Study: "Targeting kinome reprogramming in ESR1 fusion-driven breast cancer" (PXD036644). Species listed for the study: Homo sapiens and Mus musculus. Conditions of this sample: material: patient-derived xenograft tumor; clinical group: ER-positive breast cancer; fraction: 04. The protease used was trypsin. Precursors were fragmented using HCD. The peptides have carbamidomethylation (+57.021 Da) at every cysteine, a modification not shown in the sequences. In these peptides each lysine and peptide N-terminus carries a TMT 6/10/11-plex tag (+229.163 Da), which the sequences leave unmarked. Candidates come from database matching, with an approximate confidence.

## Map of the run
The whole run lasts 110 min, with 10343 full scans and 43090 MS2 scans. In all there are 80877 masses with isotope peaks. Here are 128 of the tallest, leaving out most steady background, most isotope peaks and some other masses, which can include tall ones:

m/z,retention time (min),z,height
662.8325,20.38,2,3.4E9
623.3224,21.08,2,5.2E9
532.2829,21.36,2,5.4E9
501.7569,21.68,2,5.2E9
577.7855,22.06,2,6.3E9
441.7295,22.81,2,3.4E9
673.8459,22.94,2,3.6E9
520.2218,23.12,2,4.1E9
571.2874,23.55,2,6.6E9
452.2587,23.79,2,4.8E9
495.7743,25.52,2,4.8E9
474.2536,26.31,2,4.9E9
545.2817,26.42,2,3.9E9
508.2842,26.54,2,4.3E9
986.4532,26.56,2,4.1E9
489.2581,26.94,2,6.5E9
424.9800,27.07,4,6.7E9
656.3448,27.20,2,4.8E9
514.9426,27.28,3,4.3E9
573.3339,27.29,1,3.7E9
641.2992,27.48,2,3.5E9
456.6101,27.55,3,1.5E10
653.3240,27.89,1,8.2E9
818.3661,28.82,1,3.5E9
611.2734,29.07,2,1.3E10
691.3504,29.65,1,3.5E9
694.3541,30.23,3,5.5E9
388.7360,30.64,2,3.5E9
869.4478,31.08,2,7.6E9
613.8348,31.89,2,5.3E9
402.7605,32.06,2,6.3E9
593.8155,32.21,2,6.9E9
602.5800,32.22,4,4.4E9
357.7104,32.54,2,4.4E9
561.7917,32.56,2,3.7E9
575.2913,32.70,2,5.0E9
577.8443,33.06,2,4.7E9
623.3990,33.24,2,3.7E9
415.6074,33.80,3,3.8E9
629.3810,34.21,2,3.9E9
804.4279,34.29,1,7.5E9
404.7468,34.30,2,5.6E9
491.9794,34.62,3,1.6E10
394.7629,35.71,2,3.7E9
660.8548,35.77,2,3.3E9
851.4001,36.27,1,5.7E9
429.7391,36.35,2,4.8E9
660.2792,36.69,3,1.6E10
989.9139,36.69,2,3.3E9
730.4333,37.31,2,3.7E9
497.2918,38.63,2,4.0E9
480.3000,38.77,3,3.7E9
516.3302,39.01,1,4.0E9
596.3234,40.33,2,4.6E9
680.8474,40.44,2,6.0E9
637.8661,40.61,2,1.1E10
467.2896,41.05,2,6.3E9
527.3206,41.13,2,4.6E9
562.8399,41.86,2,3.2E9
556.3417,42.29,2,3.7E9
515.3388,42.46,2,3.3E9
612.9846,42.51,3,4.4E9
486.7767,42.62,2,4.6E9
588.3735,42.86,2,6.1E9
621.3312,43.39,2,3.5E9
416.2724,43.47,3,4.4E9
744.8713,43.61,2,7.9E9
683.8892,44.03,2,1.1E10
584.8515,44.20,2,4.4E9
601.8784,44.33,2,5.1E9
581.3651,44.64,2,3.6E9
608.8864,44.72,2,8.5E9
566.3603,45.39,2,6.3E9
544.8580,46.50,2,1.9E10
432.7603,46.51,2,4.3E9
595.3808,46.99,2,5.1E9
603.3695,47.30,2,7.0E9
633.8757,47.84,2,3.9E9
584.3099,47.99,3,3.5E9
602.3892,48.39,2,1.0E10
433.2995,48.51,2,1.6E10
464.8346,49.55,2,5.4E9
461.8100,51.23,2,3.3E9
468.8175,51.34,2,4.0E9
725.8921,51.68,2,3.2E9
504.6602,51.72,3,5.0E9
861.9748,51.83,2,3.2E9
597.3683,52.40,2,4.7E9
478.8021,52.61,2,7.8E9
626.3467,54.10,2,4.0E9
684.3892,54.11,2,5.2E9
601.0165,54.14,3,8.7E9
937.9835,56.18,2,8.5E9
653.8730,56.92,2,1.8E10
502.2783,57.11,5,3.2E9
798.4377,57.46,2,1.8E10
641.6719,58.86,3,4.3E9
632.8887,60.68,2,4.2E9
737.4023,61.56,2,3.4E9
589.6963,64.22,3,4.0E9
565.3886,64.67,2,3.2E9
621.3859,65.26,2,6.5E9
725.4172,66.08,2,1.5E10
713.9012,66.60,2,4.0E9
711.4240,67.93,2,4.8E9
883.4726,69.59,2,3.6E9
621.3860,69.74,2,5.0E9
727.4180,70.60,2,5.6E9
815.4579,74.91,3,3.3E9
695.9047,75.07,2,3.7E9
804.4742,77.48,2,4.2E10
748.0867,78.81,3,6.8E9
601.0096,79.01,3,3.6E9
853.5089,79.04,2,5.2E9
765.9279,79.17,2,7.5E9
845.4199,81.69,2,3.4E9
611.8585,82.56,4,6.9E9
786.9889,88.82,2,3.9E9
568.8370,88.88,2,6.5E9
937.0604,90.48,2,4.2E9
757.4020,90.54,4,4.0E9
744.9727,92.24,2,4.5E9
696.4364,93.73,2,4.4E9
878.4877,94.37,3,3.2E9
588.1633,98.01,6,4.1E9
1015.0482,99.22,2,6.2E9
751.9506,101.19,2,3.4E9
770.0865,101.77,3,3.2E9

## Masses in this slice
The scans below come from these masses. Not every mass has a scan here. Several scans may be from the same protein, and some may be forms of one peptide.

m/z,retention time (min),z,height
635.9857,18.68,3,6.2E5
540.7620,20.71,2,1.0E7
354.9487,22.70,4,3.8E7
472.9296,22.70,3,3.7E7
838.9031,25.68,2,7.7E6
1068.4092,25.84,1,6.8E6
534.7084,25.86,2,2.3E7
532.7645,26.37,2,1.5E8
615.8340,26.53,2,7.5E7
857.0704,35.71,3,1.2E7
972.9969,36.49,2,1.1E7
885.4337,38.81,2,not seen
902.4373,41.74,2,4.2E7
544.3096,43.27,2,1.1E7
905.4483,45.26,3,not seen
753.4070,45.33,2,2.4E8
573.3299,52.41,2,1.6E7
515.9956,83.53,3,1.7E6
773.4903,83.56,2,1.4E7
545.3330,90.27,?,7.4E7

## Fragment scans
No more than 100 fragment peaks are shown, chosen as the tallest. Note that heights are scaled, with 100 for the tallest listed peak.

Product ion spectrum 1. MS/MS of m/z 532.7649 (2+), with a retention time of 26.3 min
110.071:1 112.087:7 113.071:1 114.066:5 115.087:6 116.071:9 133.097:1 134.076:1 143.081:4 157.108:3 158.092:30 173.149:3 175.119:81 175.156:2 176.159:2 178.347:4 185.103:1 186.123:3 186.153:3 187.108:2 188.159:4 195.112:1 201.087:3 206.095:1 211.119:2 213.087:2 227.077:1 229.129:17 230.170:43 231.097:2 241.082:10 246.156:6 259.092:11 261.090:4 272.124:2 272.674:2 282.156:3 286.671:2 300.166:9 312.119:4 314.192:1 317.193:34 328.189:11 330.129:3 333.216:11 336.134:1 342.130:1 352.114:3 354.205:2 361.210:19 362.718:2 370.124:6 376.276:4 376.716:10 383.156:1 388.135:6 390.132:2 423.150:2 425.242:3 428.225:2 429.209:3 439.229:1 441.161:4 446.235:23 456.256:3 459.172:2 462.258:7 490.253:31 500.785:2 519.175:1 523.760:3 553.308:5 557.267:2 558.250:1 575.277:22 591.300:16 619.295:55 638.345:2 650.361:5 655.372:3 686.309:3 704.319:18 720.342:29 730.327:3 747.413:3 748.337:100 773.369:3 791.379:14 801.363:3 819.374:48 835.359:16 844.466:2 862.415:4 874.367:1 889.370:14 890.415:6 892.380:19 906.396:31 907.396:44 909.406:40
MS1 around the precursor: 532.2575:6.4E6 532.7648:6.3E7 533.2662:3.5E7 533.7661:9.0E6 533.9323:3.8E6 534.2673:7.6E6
Candidate sequences: {"MEEEAAR": 0.99}
Source protein: GRB10-interacting GYF protein 2 (GIGYF2, Q6Y7W6, Homo sapiens)
Peak identities: Imm-R-NH3 at 112.087, internal AA-CO at 115.087, internal AA at 143.081, y1-H2O at 157.108, y1-NH3 at 158.092, y1 at 175.119, internal EA at 201.087, y2-NH3 at 229.129, cleaved tag at 230.170, internal EE-CO at 231.097, internal EE-H2O at 241.082, y2 at 246.156, internal EE at 259.092, internal EAA at 272.124, y3-NH3 at 300.166, internal EEA-H2O at 312.119, y3 at 317.193, internal EEA at 330.129, a1 at 333.216, b1 at 361.210, internal EEE-H2O at 370.124, internal EEE at 388.135, y4-H2O at 428.225, y4-NH3 at 429.209, y4 at 446.235, internal EEEA at 459.172, a2 at 462.258, b2 at 490.253, p-H2O²⁺ at 523.760, y5-H2O at 557.267, y5-NH3 at 558.250, y5 at 575.277, a3 at 591.300, b3 at 619.295, y6-H2O at 686.309, y6 at 704.319, a4 at 720.342, b4-H2O at 730.327, b4 at 748.337, a5 at 791.379, b5-H2O at 801.363, b5 at 819.374, a6 at 862.415, b6 at 890.415

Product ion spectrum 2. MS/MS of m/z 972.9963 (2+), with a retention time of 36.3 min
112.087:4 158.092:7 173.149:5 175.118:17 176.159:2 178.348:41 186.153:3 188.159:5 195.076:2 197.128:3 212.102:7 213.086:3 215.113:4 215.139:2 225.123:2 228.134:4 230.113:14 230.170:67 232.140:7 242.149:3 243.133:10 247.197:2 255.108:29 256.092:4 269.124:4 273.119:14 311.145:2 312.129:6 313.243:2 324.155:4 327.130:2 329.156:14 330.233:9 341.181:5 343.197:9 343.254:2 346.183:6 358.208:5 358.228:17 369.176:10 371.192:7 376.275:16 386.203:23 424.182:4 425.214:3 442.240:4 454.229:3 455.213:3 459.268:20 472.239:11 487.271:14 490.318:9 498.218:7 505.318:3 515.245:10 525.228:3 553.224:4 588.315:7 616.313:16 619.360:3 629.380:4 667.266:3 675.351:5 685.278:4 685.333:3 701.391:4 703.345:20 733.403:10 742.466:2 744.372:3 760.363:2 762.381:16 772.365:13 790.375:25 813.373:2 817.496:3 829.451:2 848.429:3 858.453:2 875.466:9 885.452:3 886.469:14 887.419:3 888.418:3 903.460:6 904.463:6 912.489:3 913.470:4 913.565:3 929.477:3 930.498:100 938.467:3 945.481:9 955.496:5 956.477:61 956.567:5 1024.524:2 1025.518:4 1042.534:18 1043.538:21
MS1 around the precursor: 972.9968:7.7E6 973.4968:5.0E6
Candidate sequences: {"QEESSLPPDNENK": 0.99}
Source protein: Alpha-globin transcription factor CP2 (TFCP2, Q12800, Homo sapiens)
Peak identities: cleaved tag at 230.170, internal PDN at 327.130, a1 at 330.233, b1 at 358.228, y1 at 376.275, internal PPDN at 424.182, b2 at 487.271, y2 at 490.318, internal PPDNE at 553.224, a3 at 588.315, b3 at 616.313, y3 at 619.360, internal PPDNEN at 667.266, a4 at 675.351, b4-H2O at 685.333, b4 at 703.345, y4 at 733.403, a5 at 762.381, b5-H2O at 772.365, b5 at 790.375, y5 at 848.429, a6 at 875.466, b6-H2O at 885.452, b6 at 903.460, b6+i at 904.463, y6 at 945.481, y7-H2O at 1024.524, y7 at 1042.534, y7+i at 1043.538

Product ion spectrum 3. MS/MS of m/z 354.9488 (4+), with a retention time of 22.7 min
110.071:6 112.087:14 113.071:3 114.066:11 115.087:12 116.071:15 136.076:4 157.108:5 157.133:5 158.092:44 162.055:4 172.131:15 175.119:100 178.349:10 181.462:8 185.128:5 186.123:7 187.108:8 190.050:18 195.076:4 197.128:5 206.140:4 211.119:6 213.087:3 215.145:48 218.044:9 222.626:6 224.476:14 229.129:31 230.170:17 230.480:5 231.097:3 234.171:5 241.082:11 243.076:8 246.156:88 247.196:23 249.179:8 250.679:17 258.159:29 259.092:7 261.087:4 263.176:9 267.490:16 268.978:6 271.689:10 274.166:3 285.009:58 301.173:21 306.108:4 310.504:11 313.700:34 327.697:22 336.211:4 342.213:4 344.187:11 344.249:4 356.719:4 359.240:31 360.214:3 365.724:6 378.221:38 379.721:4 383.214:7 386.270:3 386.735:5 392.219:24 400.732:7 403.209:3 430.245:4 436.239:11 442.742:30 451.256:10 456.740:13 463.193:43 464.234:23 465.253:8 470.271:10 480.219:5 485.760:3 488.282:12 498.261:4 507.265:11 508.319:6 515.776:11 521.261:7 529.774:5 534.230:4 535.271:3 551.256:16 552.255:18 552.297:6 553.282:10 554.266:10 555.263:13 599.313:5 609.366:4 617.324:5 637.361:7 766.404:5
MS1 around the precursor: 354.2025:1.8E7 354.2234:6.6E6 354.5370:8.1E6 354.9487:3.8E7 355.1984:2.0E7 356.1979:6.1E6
Candidate sequences: {"RREEEELAR": 0.99}
Source protein: GRB10-interacting GYF protein 2 (GIGYF2, Q6Y7W6, Homo sapiens)
Peak identities: Imm-R-NH3 at 112.087, y1-H2O at 157.108, y1-NH3 at 158.092, y1 at 175.119, b2³⁺ at 181.462, b3³⁺ at 224.476, y2-NH3 at 229.129, cleaved tag at 230.170, y2 at 246.156, b2-NH3²⁺ at 263.176, b4³⁺ at 267.490, b2²⁺ at 271.689, b5³⁺ at 310.504, b3-NH3²⁺ at 327.697, b3²⁺ at 336.211, y3-NH3 at 342.213, y3 at 359.240, b1 at 386.270, b4-NH3²⁺ at 392.219, b4²⁺ at 400.732, b5-NH3²⁺ at 456.740, b5²⁺ at 465.253, y4-H2O at 470.271, y4 at 488.282, b6-NH3²⁺ at 521.261, b6²⁺ at 529.774, y5-H2O at 599.313, y5 at 617.324

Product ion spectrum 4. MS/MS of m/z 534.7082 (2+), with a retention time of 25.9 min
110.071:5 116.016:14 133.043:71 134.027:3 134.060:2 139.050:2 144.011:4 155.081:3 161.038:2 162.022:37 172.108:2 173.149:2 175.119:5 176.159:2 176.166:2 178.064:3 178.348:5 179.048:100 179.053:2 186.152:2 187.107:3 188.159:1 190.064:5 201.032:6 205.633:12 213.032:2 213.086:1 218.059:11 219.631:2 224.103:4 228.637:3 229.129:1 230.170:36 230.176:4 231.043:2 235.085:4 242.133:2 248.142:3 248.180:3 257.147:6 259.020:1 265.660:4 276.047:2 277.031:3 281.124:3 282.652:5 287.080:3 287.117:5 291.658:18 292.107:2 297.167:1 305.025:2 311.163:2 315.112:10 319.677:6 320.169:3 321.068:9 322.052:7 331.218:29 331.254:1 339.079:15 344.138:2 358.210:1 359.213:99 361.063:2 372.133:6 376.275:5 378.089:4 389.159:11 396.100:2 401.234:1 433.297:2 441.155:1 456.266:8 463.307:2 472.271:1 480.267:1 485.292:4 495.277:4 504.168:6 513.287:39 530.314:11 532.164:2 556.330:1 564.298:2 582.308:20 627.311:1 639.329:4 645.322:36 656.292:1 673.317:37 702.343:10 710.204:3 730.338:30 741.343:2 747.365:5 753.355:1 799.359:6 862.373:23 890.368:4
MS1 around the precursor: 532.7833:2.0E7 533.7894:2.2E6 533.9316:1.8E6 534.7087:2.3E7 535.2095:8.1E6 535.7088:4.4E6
Candidate sequences: {"EPGCGCC": 0.99}
Source protein: Insulin-like growth factor-binding protein 5 (IGFBP5, P24593, Homo sapiens) (or a close relative)
Peak identities: Imm-C(cam) at 133.043, internal PG at 155.081, y1-H2O at 161.038, y1 at 179.048, internal GC-CO at 190.064, internal GC at 218.059, cleaved tag at 230.170, internal PGC at 315.112, y2-H2O at 321.068, a1 at 331.218, y2 at 339.079, b1 at 359.213, internal PGCG at 372.133, y3-H2O at 378.089, y3 at 396.100, b2 at 456.266, a3 at 485.292, b3-H2O at 495.277, b3 at 513.287, internal PGCGC at 532.164, a4 at 645.322, b4 at 673.317, a5 at 702.343, y6 at 710.204, b5 at 730.338, a6 at 862.373, b6 at 890.368

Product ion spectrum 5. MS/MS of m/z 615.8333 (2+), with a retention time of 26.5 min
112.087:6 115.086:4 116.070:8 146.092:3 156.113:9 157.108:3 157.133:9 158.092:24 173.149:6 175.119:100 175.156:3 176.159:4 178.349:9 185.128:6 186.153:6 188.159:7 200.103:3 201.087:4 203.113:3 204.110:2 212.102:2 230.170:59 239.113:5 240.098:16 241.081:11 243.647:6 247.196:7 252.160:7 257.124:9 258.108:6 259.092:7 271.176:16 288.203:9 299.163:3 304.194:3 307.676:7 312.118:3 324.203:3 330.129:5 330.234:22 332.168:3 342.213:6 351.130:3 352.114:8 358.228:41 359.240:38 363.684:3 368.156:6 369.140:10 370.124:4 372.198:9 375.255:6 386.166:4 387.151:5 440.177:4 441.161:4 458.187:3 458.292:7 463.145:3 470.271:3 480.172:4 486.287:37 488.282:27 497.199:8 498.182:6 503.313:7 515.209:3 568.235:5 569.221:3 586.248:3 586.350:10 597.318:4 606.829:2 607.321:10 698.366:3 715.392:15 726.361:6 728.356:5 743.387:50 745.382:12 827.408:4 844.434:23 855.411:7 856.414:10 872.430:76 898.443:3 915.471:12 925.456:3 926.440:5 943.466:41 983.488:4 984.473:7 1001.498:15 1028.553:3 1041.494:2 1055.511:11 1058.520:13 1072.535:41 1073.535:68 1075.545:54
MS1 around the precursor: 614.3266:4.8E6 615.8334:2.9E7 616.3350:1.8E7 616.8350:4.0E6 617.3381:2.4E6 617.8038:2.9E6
Candidate sequences: {"QQQEEALR": 0.99}
Source protein: GRB10-interacting GYF protein 2 (GIGYF2, Q6Y7W6, Homo sapiens)
Peak identities: Imm-R-NH3 at 112.087, y1-H2O at 157.108, internal AL-CO at 157.133, y1-NH3 at 158.092, y1 at 175.119, internal AL at 185.128, internal EA at 201.087, cleaved tag at 230.170, internal QE-H2O at 240.098, internal EE-H2O at 241.081, internal QQ at 257.124, internal QE at 258.108, internal EE at 259.092, y2-NH3 at 271.176, y2 at 288.203, internal EEA-H2O at 312.118, internal EEA at 330.129, a1 at 330.234, y3-NH3 at 342.213, b1 at 358.228, y3 at 359.240, internal QQE-H2O at 368.156, internal QEE-H2O at 369.140, internal QQE at 386.166, internal QEE at 387.151, internal QEEA at 458.187, a2 at 458.292, y4-H2O at 470.271, b2 at 486.287, y4 at 488.282, internal QQEE at 515.209, a3 at 586.350, b3-NH3 at 597.318, p-H2O²⁺ at 606.829, p-NH3²⁺ at 607.321, a4 at 715.392, b4-NH3 at 726.361, y6-NH3 at 728.356, b4 at 743.387, y6 at 745.382, a5 at 844.434, b5-NH3 at 855.411, y7-NH3 at 856.414, b5 at 872.430, a6 at 915.471, b6-H2O at 925.456, b6-NH3 at 926.440, b6 at 943.466

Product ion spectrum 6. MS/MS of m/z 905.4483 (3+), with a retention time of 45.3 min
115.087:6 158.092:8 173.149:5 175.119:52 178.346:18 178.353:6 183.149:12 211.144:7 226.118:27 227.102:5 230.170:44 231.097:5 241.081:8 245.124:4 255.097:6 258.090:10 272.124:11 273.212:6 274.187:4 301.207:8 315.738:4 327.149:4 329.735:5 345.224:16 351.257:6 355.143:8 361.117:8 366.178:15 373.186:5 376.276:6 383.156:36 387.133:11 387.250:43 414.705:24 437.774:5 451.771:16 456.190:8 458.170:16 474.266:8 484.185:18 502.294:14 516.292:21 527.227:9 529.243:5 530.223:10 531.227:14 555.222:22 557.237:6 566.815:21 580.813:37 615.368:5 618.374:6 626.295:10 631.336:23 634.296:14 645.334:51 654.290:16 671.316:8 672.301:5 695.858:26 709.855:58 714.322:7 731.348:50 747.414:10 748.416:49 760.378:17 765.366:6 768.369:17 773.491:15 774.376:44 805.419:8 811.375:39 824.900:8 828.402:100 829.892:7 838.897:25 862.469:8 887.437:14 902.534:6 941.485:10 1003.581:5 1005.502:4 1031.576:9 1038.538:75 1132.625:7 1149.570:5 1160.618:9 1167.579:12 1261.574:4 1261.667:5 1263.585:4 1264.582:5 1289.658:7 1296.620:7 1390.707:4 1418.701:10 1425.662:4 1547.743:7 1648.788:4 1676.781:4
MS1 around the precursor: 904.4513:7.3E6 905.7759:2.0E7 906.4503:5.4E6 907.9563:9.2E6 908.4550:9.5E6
Candidate sequences: {"AKDEEEEEEEPLPPCEAVR": 0.99}
Source protein: RUN domain-containing protein 1 (RUNDC1, Q96C34, Homo sapiens)
Peak identities: y1-NH3 at 158.092, y1 at 175.119, internal PL-CO at 183.149, internal PL at 211.144, internal EP at 227.102, cleaved tag at 230.170, internal PC at 258.090, a1 at 273.212, y2 at 274.187, b1 at 301.207, b2²⁺ at 329.735, y3 at 345.224, internal PPC at 355.143, internal CEA at 361.117, y6²⁺ at 366.178, internal PCE at 387.133, b3²⁺ at 387.250, y7²⁺ at 414.705, b4²⁺ at 451.771, internal PCEA at 458.170, y4 at 474.266, internal PPCE at 484.185, b5²⁺ at 516.292, internal PPCEA at 555.222, internal PCEAV at 557.237, b6²⁺ at 580.813, y5 at 634.296, b7²⁺ at 645.334, internal PPCEAV at 654.290, b8²⁺ at 709.855, y6-NH3 at 714.322, y6 at 731.348, b9-H2O²⁺ at 765.366, b3 at 773.491, b9²⁺ at 774.376, y7-NH3 at 811.375, y7 at 828.402, b10-H2O²⁺ at 829.892, b10²⁺ at 838.897, b4 at 902.534, y8 at 941.485, a5 at 1003.581, b5 at 1031.576, y9 at 1038.538, a6 at 1132.625, y10-H2O at 1149.570, b6 at 1160.618, y10 at 1167.579, a7 at 1261.667, b7 at 1289.658, y11 at 1296.620, a8 at 1390.707, b8 at 1418.701, y12 at 1425.662, b9 at 1547.743, a10 at 1648.788, b10 at 1676.781

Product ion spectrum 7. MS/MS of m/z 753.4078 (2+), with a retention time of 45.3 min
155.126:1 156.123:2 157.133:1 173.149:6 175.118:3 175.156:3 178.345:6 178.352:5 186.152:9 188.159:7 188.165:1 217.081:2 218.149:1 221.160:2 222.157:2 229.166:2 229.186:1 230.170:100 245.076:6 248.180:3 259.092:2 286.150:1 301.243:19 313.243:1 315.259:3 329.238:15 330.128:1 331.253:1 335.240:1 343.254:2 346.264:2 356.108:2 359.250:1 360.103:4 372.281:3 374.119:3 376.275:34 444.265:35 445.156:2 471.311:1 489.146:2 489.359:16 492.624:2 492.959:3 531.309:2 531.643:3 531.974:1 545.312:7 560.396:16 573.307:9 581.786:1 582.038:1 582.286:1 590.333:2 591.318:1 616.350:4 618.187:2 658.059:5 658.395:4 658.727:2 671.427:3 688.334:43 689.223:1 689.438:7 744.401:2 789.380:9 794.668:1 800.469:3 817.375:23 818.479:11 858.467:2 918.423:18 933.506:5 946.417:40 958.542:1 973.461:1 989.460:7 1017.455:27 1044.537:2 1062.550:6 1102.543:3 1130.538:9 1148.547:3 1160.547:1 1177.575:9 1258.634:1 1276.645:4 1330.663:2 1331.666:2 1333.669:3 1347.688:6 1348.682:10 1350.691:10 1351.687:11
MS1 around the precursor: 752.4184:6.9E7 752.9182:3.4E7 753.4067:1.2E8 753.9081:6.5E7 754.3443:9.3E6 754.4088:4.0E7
Candidate sequences: {"VDEDEEALK": 0.99}
Source protein: Charged multivesicular body protein 4a (CHMP4A, Q9BY43, Homo sapiens)
Peak identities: internal DE-CO at 217.081, cleaved tag at 230.170, internal DE at 245.076, internal EE at 259.092, a1 at 301.243, b1 at 329.238, internal EEA at 330.128, internal EDE-H2O at 356.108, y1-NH3 at 359.250, internal DED at 360.103, internal EDE at 374.119, y1 at 376.275, b2 at 444.265, internal DEEA at 445.156, internal DEDE at 489.146, y2 at 489.359, a3 at 545.312, y3 at 560.396, b3 at 573.307, y4-H2O at 671.427, b4 at 688.334, y4 at 689.438, p-H2O²⁺ at 744.401, a5 at 789.380, y5-H2O at 800.469, b5 at 817.375, y5 at 818.479, a6 at 918.423, y6 at 933.506, b6 at 946.417, a7 at 989.460, b7 at 1017.455, y7-H2O at 1044.537, y7 at 1062.550, a8 at 1102.543, b8 at 1130.538, y8-NH3 at 1160.547, y8 at 1177.575

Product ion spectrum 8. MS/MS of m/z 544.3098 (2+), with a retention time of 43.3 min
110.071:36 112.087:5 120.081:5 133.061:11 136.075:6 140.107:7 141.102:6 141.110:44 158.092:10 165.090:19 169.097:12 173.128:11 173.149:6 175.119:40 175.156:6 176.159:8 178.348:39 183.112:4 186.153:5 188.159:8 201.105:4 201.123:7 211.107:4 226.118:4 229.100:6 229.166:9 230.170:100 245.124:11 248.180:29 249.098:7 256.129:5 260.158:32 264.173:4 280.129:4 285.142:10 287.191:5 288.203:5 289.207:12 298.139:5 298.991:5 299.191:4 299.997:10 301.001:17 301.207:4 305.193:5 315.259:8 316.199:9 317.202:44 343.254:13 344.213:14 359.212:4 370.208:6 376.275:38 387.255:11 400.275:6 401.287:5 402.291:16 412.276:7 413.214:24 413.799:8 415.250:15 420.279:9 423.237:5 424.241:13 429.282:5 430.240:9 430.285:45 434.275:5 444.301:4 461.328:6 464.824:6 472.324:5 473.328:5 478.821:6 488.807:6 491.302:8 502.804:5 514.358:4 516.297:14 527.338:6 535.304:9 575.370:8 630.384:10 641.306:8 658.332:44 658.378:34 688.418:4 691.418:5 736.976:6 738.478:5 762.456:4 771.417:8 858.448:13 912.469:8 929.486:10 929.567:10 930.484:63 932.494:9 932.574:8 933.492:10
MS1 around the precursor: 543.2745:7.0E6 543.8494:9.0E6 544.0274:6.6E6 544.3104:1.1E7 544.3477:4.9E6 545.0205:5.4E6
Candidate sequences: {"SIPMPASR": 0.60}
Source protein: Insulin receptor substrate 1 (IRS1, P35568, Homo sapiens), if the peptide is right
Peak identities: Imm-R-NH3 at 112.087, y1-NH3 at 158.092, y1 at 175.119, cleaved tag at 230.170, y2-NH3 at 245.124, internal PAS at 256.129, a1 at 289.207, b1 at 317.202, a2 at 402.291, b2-H2O at 412.276, y4-NH3 at 413.214, y4 at 430.240, b2 at 430.285, b3 at 527.338, p-H2O²⁺ at 535.304, a4 at 630.384, y6-NH3 at 641.306, y6 at 658.332, b4 at 658.378, y7 at 771.417

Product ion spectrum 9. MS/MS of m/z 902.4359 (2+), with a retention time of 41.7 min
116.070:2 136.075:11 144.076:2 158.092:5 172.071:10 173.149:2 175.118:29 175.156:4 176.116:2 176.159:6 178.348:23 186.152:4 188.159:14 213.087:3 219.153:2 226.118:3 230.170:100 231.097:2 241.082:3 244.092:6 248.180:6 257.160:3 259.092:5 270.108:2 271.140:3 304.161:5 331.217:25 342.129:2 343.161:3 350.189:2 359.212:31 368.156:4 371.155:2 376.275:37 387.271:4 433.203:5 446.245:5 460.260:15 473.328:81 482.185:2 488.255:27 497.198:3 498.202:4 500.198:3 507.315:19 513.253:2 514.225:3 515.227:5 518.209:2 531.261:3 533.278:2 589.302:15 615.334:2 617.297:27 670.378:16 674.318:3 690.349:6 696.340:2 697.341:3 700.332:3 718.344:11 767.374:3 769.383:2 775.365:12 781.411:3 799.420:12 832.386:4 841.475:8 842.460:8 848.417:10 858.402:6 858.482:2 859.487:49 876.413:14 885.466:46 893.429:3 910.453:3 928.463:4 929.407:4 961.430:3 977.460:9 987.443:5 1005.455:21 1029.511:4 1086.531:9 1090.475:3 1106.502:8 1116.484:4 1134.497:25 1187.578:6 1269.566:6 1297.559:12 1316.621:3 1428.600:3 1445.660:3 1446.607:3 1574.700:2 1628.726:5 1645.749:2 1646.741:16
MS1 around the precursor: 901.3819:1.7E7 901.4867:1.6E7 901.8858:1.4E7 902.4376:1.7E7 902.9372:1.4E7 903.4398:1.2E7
Candidate sequences: {"EEETGTEEYMK": 0.99}
Source protein: Insulin receptor substrate 1 (IRS1, P35568, Homo sapiens)
Peak identities: Imm-Y at 136.075, cleaved tag at 230.170, a1 at 331.217, b1 at 359.212, y1 at 376.275, a2 at 460.260, b2 at 488.255, y2 at 507.315, a3 at 589.302, b3 at 617.297, y3 at 670.378, a4 at 690.349, b4-H2O at 700.332, b4 at 718.344, b5 at 775.365, y4-H2O at 781.411, y4 at 799.420, a6 at 848.417, b6-H2O at 858.402, b6 at 876.413, p-H2O²⁺ at 893.429, y5-H2O at 910.453, y5 at 928.463, a7 at 977.460, b7-H2O at 987.443, b7 at 1005.455, y6 at 1029.511, y7 at 1086.531, a8 at 1106.502, b8-H2O at 1116.484, b8 at 1134.497, y8 at 1187.578, a9 at 1269.566, b9 at 1297.559, y9 at 1316.621, b10 at 1428.600, y10 at 1445.660
Looks chimeric with: ESSYACYYDEER, 2+, precursor 900.88. Ions: y1 at 175.118, y2 at 304.161, y3 at 433.203, b2 at 446.245, b3 at 533.278, b4 at 696.340, b5 at 767.374, b7 at 1090.475

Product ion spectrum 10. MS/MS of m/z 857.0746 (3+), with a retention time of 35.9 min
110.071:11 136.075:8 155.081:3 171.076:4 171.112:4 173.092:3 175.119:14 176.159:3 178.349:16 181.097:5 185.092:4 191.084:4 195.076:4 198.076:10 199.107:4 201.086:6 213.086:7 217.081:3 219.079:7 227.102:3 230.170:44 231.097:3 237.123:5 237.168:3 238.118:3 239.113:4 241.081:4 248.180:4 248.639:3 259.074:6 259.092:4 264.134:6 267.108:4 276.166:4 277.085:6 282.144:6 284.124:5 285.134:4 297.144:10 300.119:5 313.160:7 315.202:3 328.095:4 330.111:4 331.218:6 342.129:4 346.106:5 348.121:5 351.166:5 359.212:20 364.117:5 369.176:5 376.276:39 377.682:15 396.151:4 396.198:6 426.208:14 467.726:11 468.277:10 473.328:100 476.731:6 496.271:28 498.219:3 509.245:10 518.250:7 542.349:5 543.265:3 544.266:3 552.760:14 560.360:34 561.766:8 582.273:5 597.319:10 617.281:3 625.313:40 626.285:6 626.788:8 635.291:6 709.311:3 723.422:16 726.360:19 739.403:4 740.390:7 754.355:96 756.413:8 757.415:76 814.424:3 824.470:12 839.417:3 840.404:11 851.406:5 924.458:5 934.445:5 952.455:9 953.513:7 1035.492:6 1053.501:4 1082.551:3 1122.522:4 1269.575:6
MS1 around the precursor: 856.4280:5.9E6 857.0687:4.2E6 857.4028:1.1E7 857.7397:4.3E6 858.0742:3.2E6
Candidate sequences: {"EHEEPTTSEM[Oxidation]AEETYSPK": 0.90}
Source protein: Insulin-like growth factor-binding protein 5 (IGFBP5, P24593, Homo sapiens)
Peak identities: Imm-H at 110.071, Imm-Y at 136.075, internal PT-CO at 171.112, internal AE-CO at 173.092, internal PT-H2O at 181.097, internal SP at 185.092, internal M[Oxidation]A-CO at 191.084, internal PT at 199.107, internal AE at 201.086, internal ET-H2O at 213.086, internal SE at 217.081, internal M[Oxidation]A at 219.079, internal EP at 227.102, cleaved tag at 230.170, internal ET at 231.097, y2²⁺ at 237.168, internal HE-CO at 239.113, internal EE-H2O at 241.081, b2²⁺ at 248.639, internal EM[Oxidation]-H2O at 259.074, internal EE at 259.092, internal HE at 267.108, internal EM[Oxidation] at 277.085, b3²⁺ at 313.160, internal EM[Oxidation]A-H2O at 330.111, a1 at 331.218, internal SEM[Oxidation]-H2O at 346.106, internal EM[Oxidation]A at 348.121, b1 at 359.212, internal SEM[Oxidation] at 364.117, y1 at 376.276, b4²⁺ at 377.682, internal HEE at 396.151, b5²⁺ at 426.208, b6-H2O²⁺ at 467.726, a2 at 468.277, y2 at 473.328, b6²⁺ at 476.731, b2 at 496.271, b7-H2O²⁺ at 518.250, y3-H2O at 542.349, y3 at 560.360, b8-H2O²⁺ at 561.766, a3 at 597.319, b3 at 625.313, b9-H2O²⁺ at 626.285, b9-H2O²⁺+i at 626.788, b9²⁺ at 635.291, y4 at 723.422, a4 at 726.360, b4 at 754.355, y5 at 824.470, b5 at 851.406, a6 at 924.458, b6-H2O at 934.445, b6 at 952.455, y6 at 953.513, b7-H2O at 1035.492, b7 at 1053.501, y7 at 1082.551, b8-H2O at 1122.522, b9 at 1269.575

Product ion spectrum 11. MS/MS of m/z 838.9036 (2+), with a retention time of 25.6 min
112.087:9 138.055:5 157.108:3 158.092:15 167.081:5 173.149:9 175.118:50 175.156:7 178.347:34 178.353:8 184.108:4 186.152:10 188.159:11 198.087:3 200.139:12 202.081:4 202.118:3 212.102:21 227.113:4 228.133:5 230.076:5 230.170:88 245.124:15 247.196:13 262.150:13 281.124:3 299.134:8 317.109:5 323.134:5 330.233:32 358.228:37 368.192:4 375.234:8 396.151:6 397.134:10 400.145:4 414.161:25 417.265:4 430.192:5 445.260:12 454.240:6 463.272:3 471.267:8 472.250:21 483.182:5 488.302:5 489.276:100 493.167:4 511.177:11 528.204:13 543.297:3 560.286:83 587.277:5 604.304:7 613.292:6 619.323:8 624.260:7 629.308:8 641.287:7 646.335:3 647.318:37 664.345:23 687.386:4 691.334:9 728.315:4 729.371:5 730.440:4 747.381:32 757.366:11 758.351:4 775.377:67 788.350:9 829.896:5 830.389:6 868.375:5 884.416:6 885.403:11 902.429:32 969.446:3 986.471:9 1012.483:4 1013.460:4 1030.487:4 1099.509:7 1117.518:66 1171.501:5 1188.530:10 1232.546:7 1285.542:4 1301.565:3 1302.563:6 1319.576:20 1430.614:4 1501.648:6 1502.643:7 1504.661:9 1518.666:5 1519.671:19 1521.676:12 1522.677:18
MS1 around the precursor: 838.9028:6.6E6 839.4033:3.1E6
Candidate sequences: {"QSDSQPNSDNLSR": 0.99}
Source protein: Pleckstrin homology domain-containing family A member 1 (PLEKHA1, Q9HB21, Homo sapiens)
Peak identities: Imm-R-NH3 at 112.087, y1-H2O at 157.108, y1-NH3 at 158.092, y1 at 175.118, internal PN-CO at 184.108, internal NL-CO at 200.139, internal NS at 202.081, internal PN at 212.102, internal NL at 228.133, internal DN at 230.076, cleaved tag at 230.170, y2-NH3 at 245.124, y2 at 262.150, internal PNS-H2O at 281.124, internal PNS at 299.134, internal NSD at 317.109, a1 at 330.233, b1 at 358.228, y3 at 375.234, internal PNSD at 414.161, a2 at 417.265, internal SDNL at 430.192, b2 at 445.260, y4-H2O at 471.267, y4-NH3 at 472.250, y4 at 489.276, internal PNSDN at 528.204, b3 at 560.286, y5-NH3 at 587.277, y5 at 604.304, a4 at 619.323, b4-H2O at 629.308, internal PNSDNL at 641.287, b4 at 647.318, y6 at 691.334, a5 at 747.381, b5-H2O at 757.366, b5-NH3 at 758.351, b5 at 775.377, y7-NH3 at 788.350, p-H2O²⁺ at 829.896, p-NH3²⁺ at 830.389, y8-H2O at 884.416, y8-NH3 at 885.403, y8 at 902.429, b7-NH3 at 969.446, b7 at 986.471, y9-H2O at 1012.483, y9-NH3 at 1013.460, y9 at 1030.487, y10-H2O at 1099.509, y10 at 1117.518, b9-NH3 at 1171.501, b9 at 1188.530, y11 at 1232.546, b10-NH3 at 1285.542, y12-H2O at 1301.565, b10 at 1302.563, y12 at 1319.576

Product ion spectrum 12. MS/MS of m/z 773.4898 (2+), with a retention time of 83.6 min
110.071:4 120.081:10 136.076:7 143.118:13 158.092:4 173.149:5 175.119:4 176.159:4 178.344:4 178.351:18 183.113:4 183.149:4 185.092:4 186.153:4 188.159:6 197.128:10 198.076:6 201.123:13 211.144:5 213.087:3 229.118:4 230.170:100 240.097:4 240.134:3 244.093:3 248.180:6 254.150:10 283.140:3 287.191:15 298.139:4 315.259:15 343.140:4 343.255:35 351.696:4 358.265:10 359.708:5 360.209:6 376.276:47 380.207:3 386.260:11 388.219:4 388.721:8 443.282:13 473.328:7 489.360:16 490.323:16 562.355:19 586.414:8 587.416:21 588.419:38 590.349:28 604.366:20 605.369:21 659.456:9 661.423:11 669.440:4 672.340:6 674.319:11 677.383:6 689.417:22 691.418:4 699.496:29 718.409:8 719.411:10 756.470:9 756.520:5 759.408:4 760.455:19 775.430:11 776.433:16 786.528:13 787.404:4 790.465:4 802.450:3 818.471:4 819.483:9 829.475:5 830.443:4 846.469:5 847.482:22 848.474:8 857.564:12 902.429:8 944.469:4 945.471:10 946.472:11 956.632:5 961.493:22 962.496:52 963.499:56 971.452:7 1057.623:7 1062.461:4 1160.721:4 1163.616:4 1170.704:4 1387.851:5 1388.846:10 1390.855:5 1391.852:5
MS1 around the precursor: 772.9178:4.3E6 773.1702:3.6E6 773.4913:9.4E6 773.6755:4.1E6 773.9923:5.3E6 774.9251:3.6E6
Candidate sequences: {"GVGFVASPLLK": 0.99}
Source protein: Arylsulfatase B (ARSB, P15848, Homo sapiens)
Peak identities: Imm-F at 120.081, cleaved tag at 230.170, b1 at 287.191, a2 at 358.265, y1 at 376.276, b2 at 386.260, b3 at 443.282, y2 at 489.360, a4 at 562.355, b4 at 590.349, a5 at 661.423, b5 at 689.417, y4 at 699.496, b6 at 760.455, y5 at 786.528, b7-H2O at 829.475, b7 at 847.482, y6 at 857.564, y7 at 956.632, b9 at 1057.623, y9 at 1160.721, b10 at 1170.704

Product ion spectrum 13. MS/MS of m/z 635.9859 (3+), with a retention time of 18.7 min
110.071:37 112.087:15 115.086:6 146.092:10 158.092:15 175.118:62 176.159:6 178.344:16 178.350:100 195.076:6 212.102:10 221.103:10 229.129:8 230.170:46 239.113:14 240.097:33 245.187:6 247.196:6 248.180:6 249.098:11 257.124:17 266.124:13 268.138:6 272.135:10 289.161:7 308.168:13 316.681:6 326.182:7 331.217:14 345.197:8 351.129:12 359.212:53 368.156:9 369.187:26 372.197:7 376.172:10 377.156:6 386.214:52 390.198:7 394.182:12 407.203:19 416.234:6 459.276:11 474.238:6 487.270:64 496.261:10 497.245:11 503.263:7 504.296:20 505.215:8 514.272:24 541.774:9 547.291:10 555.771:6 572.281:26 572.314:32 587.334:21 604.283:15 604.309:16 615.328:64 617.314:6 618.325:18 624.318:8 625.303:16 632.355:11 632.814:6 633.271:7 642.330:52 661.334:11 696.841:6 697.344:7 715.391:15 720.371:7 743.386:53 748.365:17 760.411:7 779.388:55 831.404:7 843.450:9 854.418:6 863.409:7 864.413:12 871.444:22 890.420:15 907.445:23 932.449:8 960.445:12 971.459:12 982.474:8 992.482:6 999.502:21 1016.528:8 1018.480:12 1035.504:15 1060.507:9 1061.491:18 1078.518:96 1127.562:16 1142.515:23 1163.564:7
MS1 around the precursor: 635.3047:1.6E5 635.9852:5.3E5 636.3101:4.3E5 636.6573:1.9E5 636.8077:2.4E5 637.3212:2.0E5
Candidate sequences: {"Q[Deamidated]QQQQQQHQQPNR": 0.95}
Source protein: GRB10-interacting GYF protein 2 (GIGYF2, Q6Y7W6, Homo sapiens)
Peak identities: Imm-H at 110.071, Imm-R-NH3 at 112.087, y1-NH3 at 158.092, y1 at 175.118, internal PN at 212.102, internal QQ-CO at 229.129, cleaved tag at 230.170, internal QQ at 257.124, internal QH at 266.124, y2-NH3 at 272.135, y2 at 289.161, a1 at 331.217, b1 at 359.212, y3-NH3 at 369.187, y3 at 386.214, y6²⁺ at 390.198, internal QQH at 394.182, a2 at 459.276, b2 at 487.270, y4-H2O at 496.261, y4-NH3 at 497.245, y4 at 514.272, a3 at 587.334, b3 at 615.328, y5-NH3 at 625.303, b8²⁺ at 632.814, y5 at 642.330, b9²⁺ at 696.841, b9²⁺+i at 697.344, a4 at 715.391, b4 at 743.386, y6 at 779.388, a5 at 843.450, b5-NH3 at 854.418, b5 at 871.444, y7-NH3 at 890.420, y7 at 907.445, b6-NH3 at 982.474, b6 at 999.502, y8-NH3 at 1018.480, y8 at 1035.504, b7 at 1127.562, y9 at 1163.564

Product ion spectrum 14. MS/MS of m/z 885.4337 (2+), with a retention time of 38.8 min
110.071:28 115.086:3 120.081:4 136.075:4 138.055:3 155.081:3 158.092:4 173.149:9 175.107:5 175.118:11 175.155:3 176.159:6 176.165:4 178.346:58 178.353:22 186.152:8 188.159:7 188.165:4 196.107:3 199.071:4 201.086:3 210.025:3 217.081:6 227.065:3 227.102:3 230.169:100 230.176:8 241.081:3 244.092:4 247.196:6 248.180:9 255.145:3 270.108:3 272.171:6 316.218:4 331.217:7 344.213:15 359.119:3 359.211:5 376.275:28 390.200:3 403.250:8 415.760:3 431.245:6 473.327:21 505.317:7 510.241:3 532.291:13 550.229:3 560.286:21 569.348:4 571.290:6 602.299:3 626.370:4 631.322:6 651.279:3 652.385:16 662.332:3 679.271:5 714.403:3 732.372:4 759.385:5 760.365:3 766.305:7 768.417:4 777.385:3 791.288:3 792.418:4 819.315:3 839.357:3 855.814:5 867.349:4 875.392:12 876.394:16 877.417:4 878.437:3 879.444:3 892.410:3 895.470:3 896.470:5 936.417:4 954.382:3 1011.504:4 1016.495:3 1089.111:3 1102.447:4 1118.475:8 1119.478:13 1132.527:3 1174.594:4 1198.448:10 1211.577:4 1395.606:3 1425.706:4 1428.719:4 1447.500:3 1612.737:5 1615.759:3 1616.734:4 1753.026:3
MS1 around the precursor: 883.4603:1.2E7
Candidate sequences: {"NSEAEDQDFEK": 0.99}
Source protein: Elongin-A (Eloa, Q8CB77, Mus musculus)
Peak identities: Imm-F at 120.081, cleaved tag at 230.169, a1 at 316.218, b1 at 344.213, internal DQD at 359.119, y1 at 376.275, a2 at 403.250, b2 at 431.245, y2 at 505.317, a3 at 532.291, b3 at 560.286, b4 at 631.322, y3 at 652.385, a5 at 732.372, b5 at 760.365, b6 at 875.392, y5-NH3 at 878.437, y5 at 895.470, b8 at 1118.475

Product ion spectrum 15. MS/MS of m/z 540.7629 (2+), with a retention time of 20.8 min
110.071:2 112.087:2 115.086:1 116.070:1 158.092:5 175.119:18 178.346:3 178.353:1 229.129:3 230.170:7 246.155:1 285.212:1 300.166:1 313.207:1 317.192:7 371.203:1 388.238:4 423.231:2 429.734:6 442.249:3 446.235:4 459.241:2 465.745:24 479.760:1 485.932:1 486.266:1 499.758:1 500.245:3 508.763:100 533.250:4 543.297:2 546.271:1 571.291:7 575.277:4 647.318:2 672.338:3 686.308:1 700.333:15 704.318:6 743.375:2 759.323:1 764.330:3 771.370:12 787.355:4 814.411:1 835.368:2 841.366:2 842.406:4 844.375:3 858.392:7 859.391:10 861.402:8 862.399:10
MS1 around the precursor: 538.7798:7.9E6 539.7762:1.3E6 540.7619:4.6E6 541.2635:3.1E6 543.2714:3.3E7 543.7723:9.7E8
Relative to scan 1, the neutral mass is about 16.00 Da heavier. Recurring here: scan 1's y1, y2, y3, y4, y5 and y6. Moved by the same mass: scan 1's b4 to 764.330, b5 to 835.368.
Candidate sequences: {"M[Oxidation]EEEAAR": 0.99}
Source protein: GRB10-interacting GYF protein 2 (GIGYF2, Q6Y7W6, Homo sapiens)
Peak identities: Imm-R-NH3 at 112.087, y1-NH3 at 158.092, y1 at 175.119, y2-NH3 at 229.129, cleaved tag at 230.170, y2 at 246.155, y3-NH3 at 300.166, y3 at 317.192, b2-CH4SO at 442.249, y4 at 446.235, p-CH4SO²⁺ at 508.763, b3-CH4SO at 571.291, y5 at 575.277, y6-H2O at 686.308, b4-CH4SO at 700.333, y6 at 704.318, b4 at 764.330, b5-CH4SO at 771.370, b5 at 835.368, b6-CH4SO at 842.406

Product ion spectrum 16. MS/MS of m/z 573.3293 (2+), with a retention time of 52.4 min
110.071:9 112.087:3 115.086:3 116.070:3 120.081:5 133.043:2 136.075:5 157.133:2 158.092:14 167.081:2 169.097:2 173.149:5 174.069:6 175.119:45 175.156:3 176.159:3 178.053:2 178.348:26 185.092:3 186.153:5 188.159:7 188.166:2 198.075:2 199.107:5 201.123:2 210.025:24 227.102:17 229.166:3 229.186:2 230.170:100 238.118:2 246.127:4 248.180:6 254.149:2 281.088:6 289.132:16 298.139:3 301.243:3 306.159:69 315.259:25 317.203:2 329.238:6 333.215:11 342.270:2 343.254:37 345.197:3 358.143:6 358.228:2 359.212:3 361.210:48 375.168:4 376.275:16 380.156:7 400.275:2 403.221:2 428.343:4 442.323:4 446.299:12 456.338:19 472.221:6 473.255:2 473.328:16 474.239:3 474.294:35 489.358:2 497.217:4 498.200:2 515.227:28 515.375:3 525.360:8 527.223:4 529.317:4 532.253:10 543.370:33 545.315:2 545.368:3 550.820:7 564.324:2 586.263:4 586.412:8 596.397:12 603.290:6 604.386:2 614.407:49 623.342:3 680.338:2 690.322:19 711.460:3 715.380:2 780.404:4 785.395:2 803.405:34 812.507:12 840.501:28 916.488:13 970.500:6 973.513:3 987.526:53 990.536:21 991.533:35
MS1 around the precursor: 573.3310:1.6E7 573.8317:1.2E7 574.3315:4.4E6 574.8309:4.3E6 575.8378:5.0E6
Candidate sequences: {"IISAPEMR": 0.99}
Source protein: Insulin-like growth factor-binding protein 5 (IGFBP5, P24593, Homo sapiens)
Peak identities: Imm-R-NH3 at 112.087, y1-NH3 at 158.092, internal AP at 169.097, y1 at 175.119, internal PE-CO at 199.107, internal IS at 201.123, internal PE at 227.102, cleaved tag at 230.170, y2-NH3 at 289.132, internal APE at 298.139, y2 at 306.159, a1 at 315.259, b1 at 343.254, internal PEM at 358.143, a2 at 428.343, b2 at 456.338, y4-NH3 at 515.227, a3 at 515.375, b3-H2O at 525.360, y4 at 532.253, b3 at 543.370, p-H2O²⁺ at 564.324, y5-NH3 at 586.263, a4 at 586.412, b4-H2O at 596.397, y5 at 603.290, b4 at 614.407, y6 at 690.322, b5 at 711.460, y7-H2O at 785.395, y7 at 803.405, a6 at 812.507, b6 at 840.501

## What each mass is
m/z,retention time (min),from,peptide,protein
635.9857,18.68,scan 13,Q[Deamidated]QQQQQQHQQPNR,GIGYF2
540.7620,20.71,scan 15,M[Oxidation]EEEAAR,GIGYF2
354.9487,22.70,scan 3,RREEEELAR,GIGYF2
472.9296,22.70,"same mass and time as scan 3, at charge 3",RREEEELAR,GIGYF2
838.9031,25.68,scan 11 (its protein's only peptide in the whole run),QSDSQPNSDNLSR,PLEKHA1 (rests on one peptide)
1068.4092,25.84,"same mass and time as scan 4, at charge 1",EPGCGCC,IGFBP5 (or a close relative)
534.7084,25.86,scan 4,EPGCGCC,IGFBP5 (or a close relative)
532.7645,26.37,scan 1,MEEEAAR,GIGYF2
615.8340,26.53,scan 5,QQQEEALR,GIGYF2
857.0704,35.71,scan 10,EHEEPTTSEM[Oxidation]AEETYSPK,IGFBP5
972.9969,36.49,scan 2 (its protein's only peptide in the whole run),QEESSLPPDNENK,TFCP2 (rests on one peptide)
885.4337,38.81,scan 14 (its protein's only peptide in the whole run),NSEAEDQDFEK,Eloa (rests on one peptide)
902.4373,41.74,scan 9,EEETGTEEYMK,IRS1
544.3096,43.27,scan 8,SIPMPASR (uncertain),"IRS1, if the peptide is right"
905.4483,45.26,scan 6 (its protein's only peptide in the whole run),AKDEEEEEEEPLPPCEAVR,RUNDC1 (rests on one peptide)
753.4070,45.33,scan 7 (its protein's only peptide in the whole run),VDEDEEALK,CHMP4A (rests on one peptide)
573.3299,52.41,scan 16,IISAPEMR,IGFBP5
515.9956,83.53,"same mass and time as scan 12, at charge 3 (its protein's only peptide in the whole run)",GVGFVASPLLK,ARSB (rests on one peptide)
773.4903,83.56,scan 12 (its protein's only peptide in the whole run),GVGFVASPLLK,ARSB (rests on one peptide)
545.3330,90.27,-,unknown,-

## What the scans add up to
- Scans 1, 3, 5, 13 and 15: 4 peptides of GRB10-interacting GYF protein 2 (GIGYF2, Q6Y7W6, Homo sapiens). These scans cover residues 779-787, 814-821, 868-874 and 1016-1028 of its 1299 residues.
- Scans 4, 10 and 16: 3 peptides of Insulin-like growth factor-binding protein 5 (IGFBP5, P24593, Homo sapiens). These scans cover residues 50-56, 118-135 and 177-184 of its 272 residues. 1 of the peptides could also come from a close relative.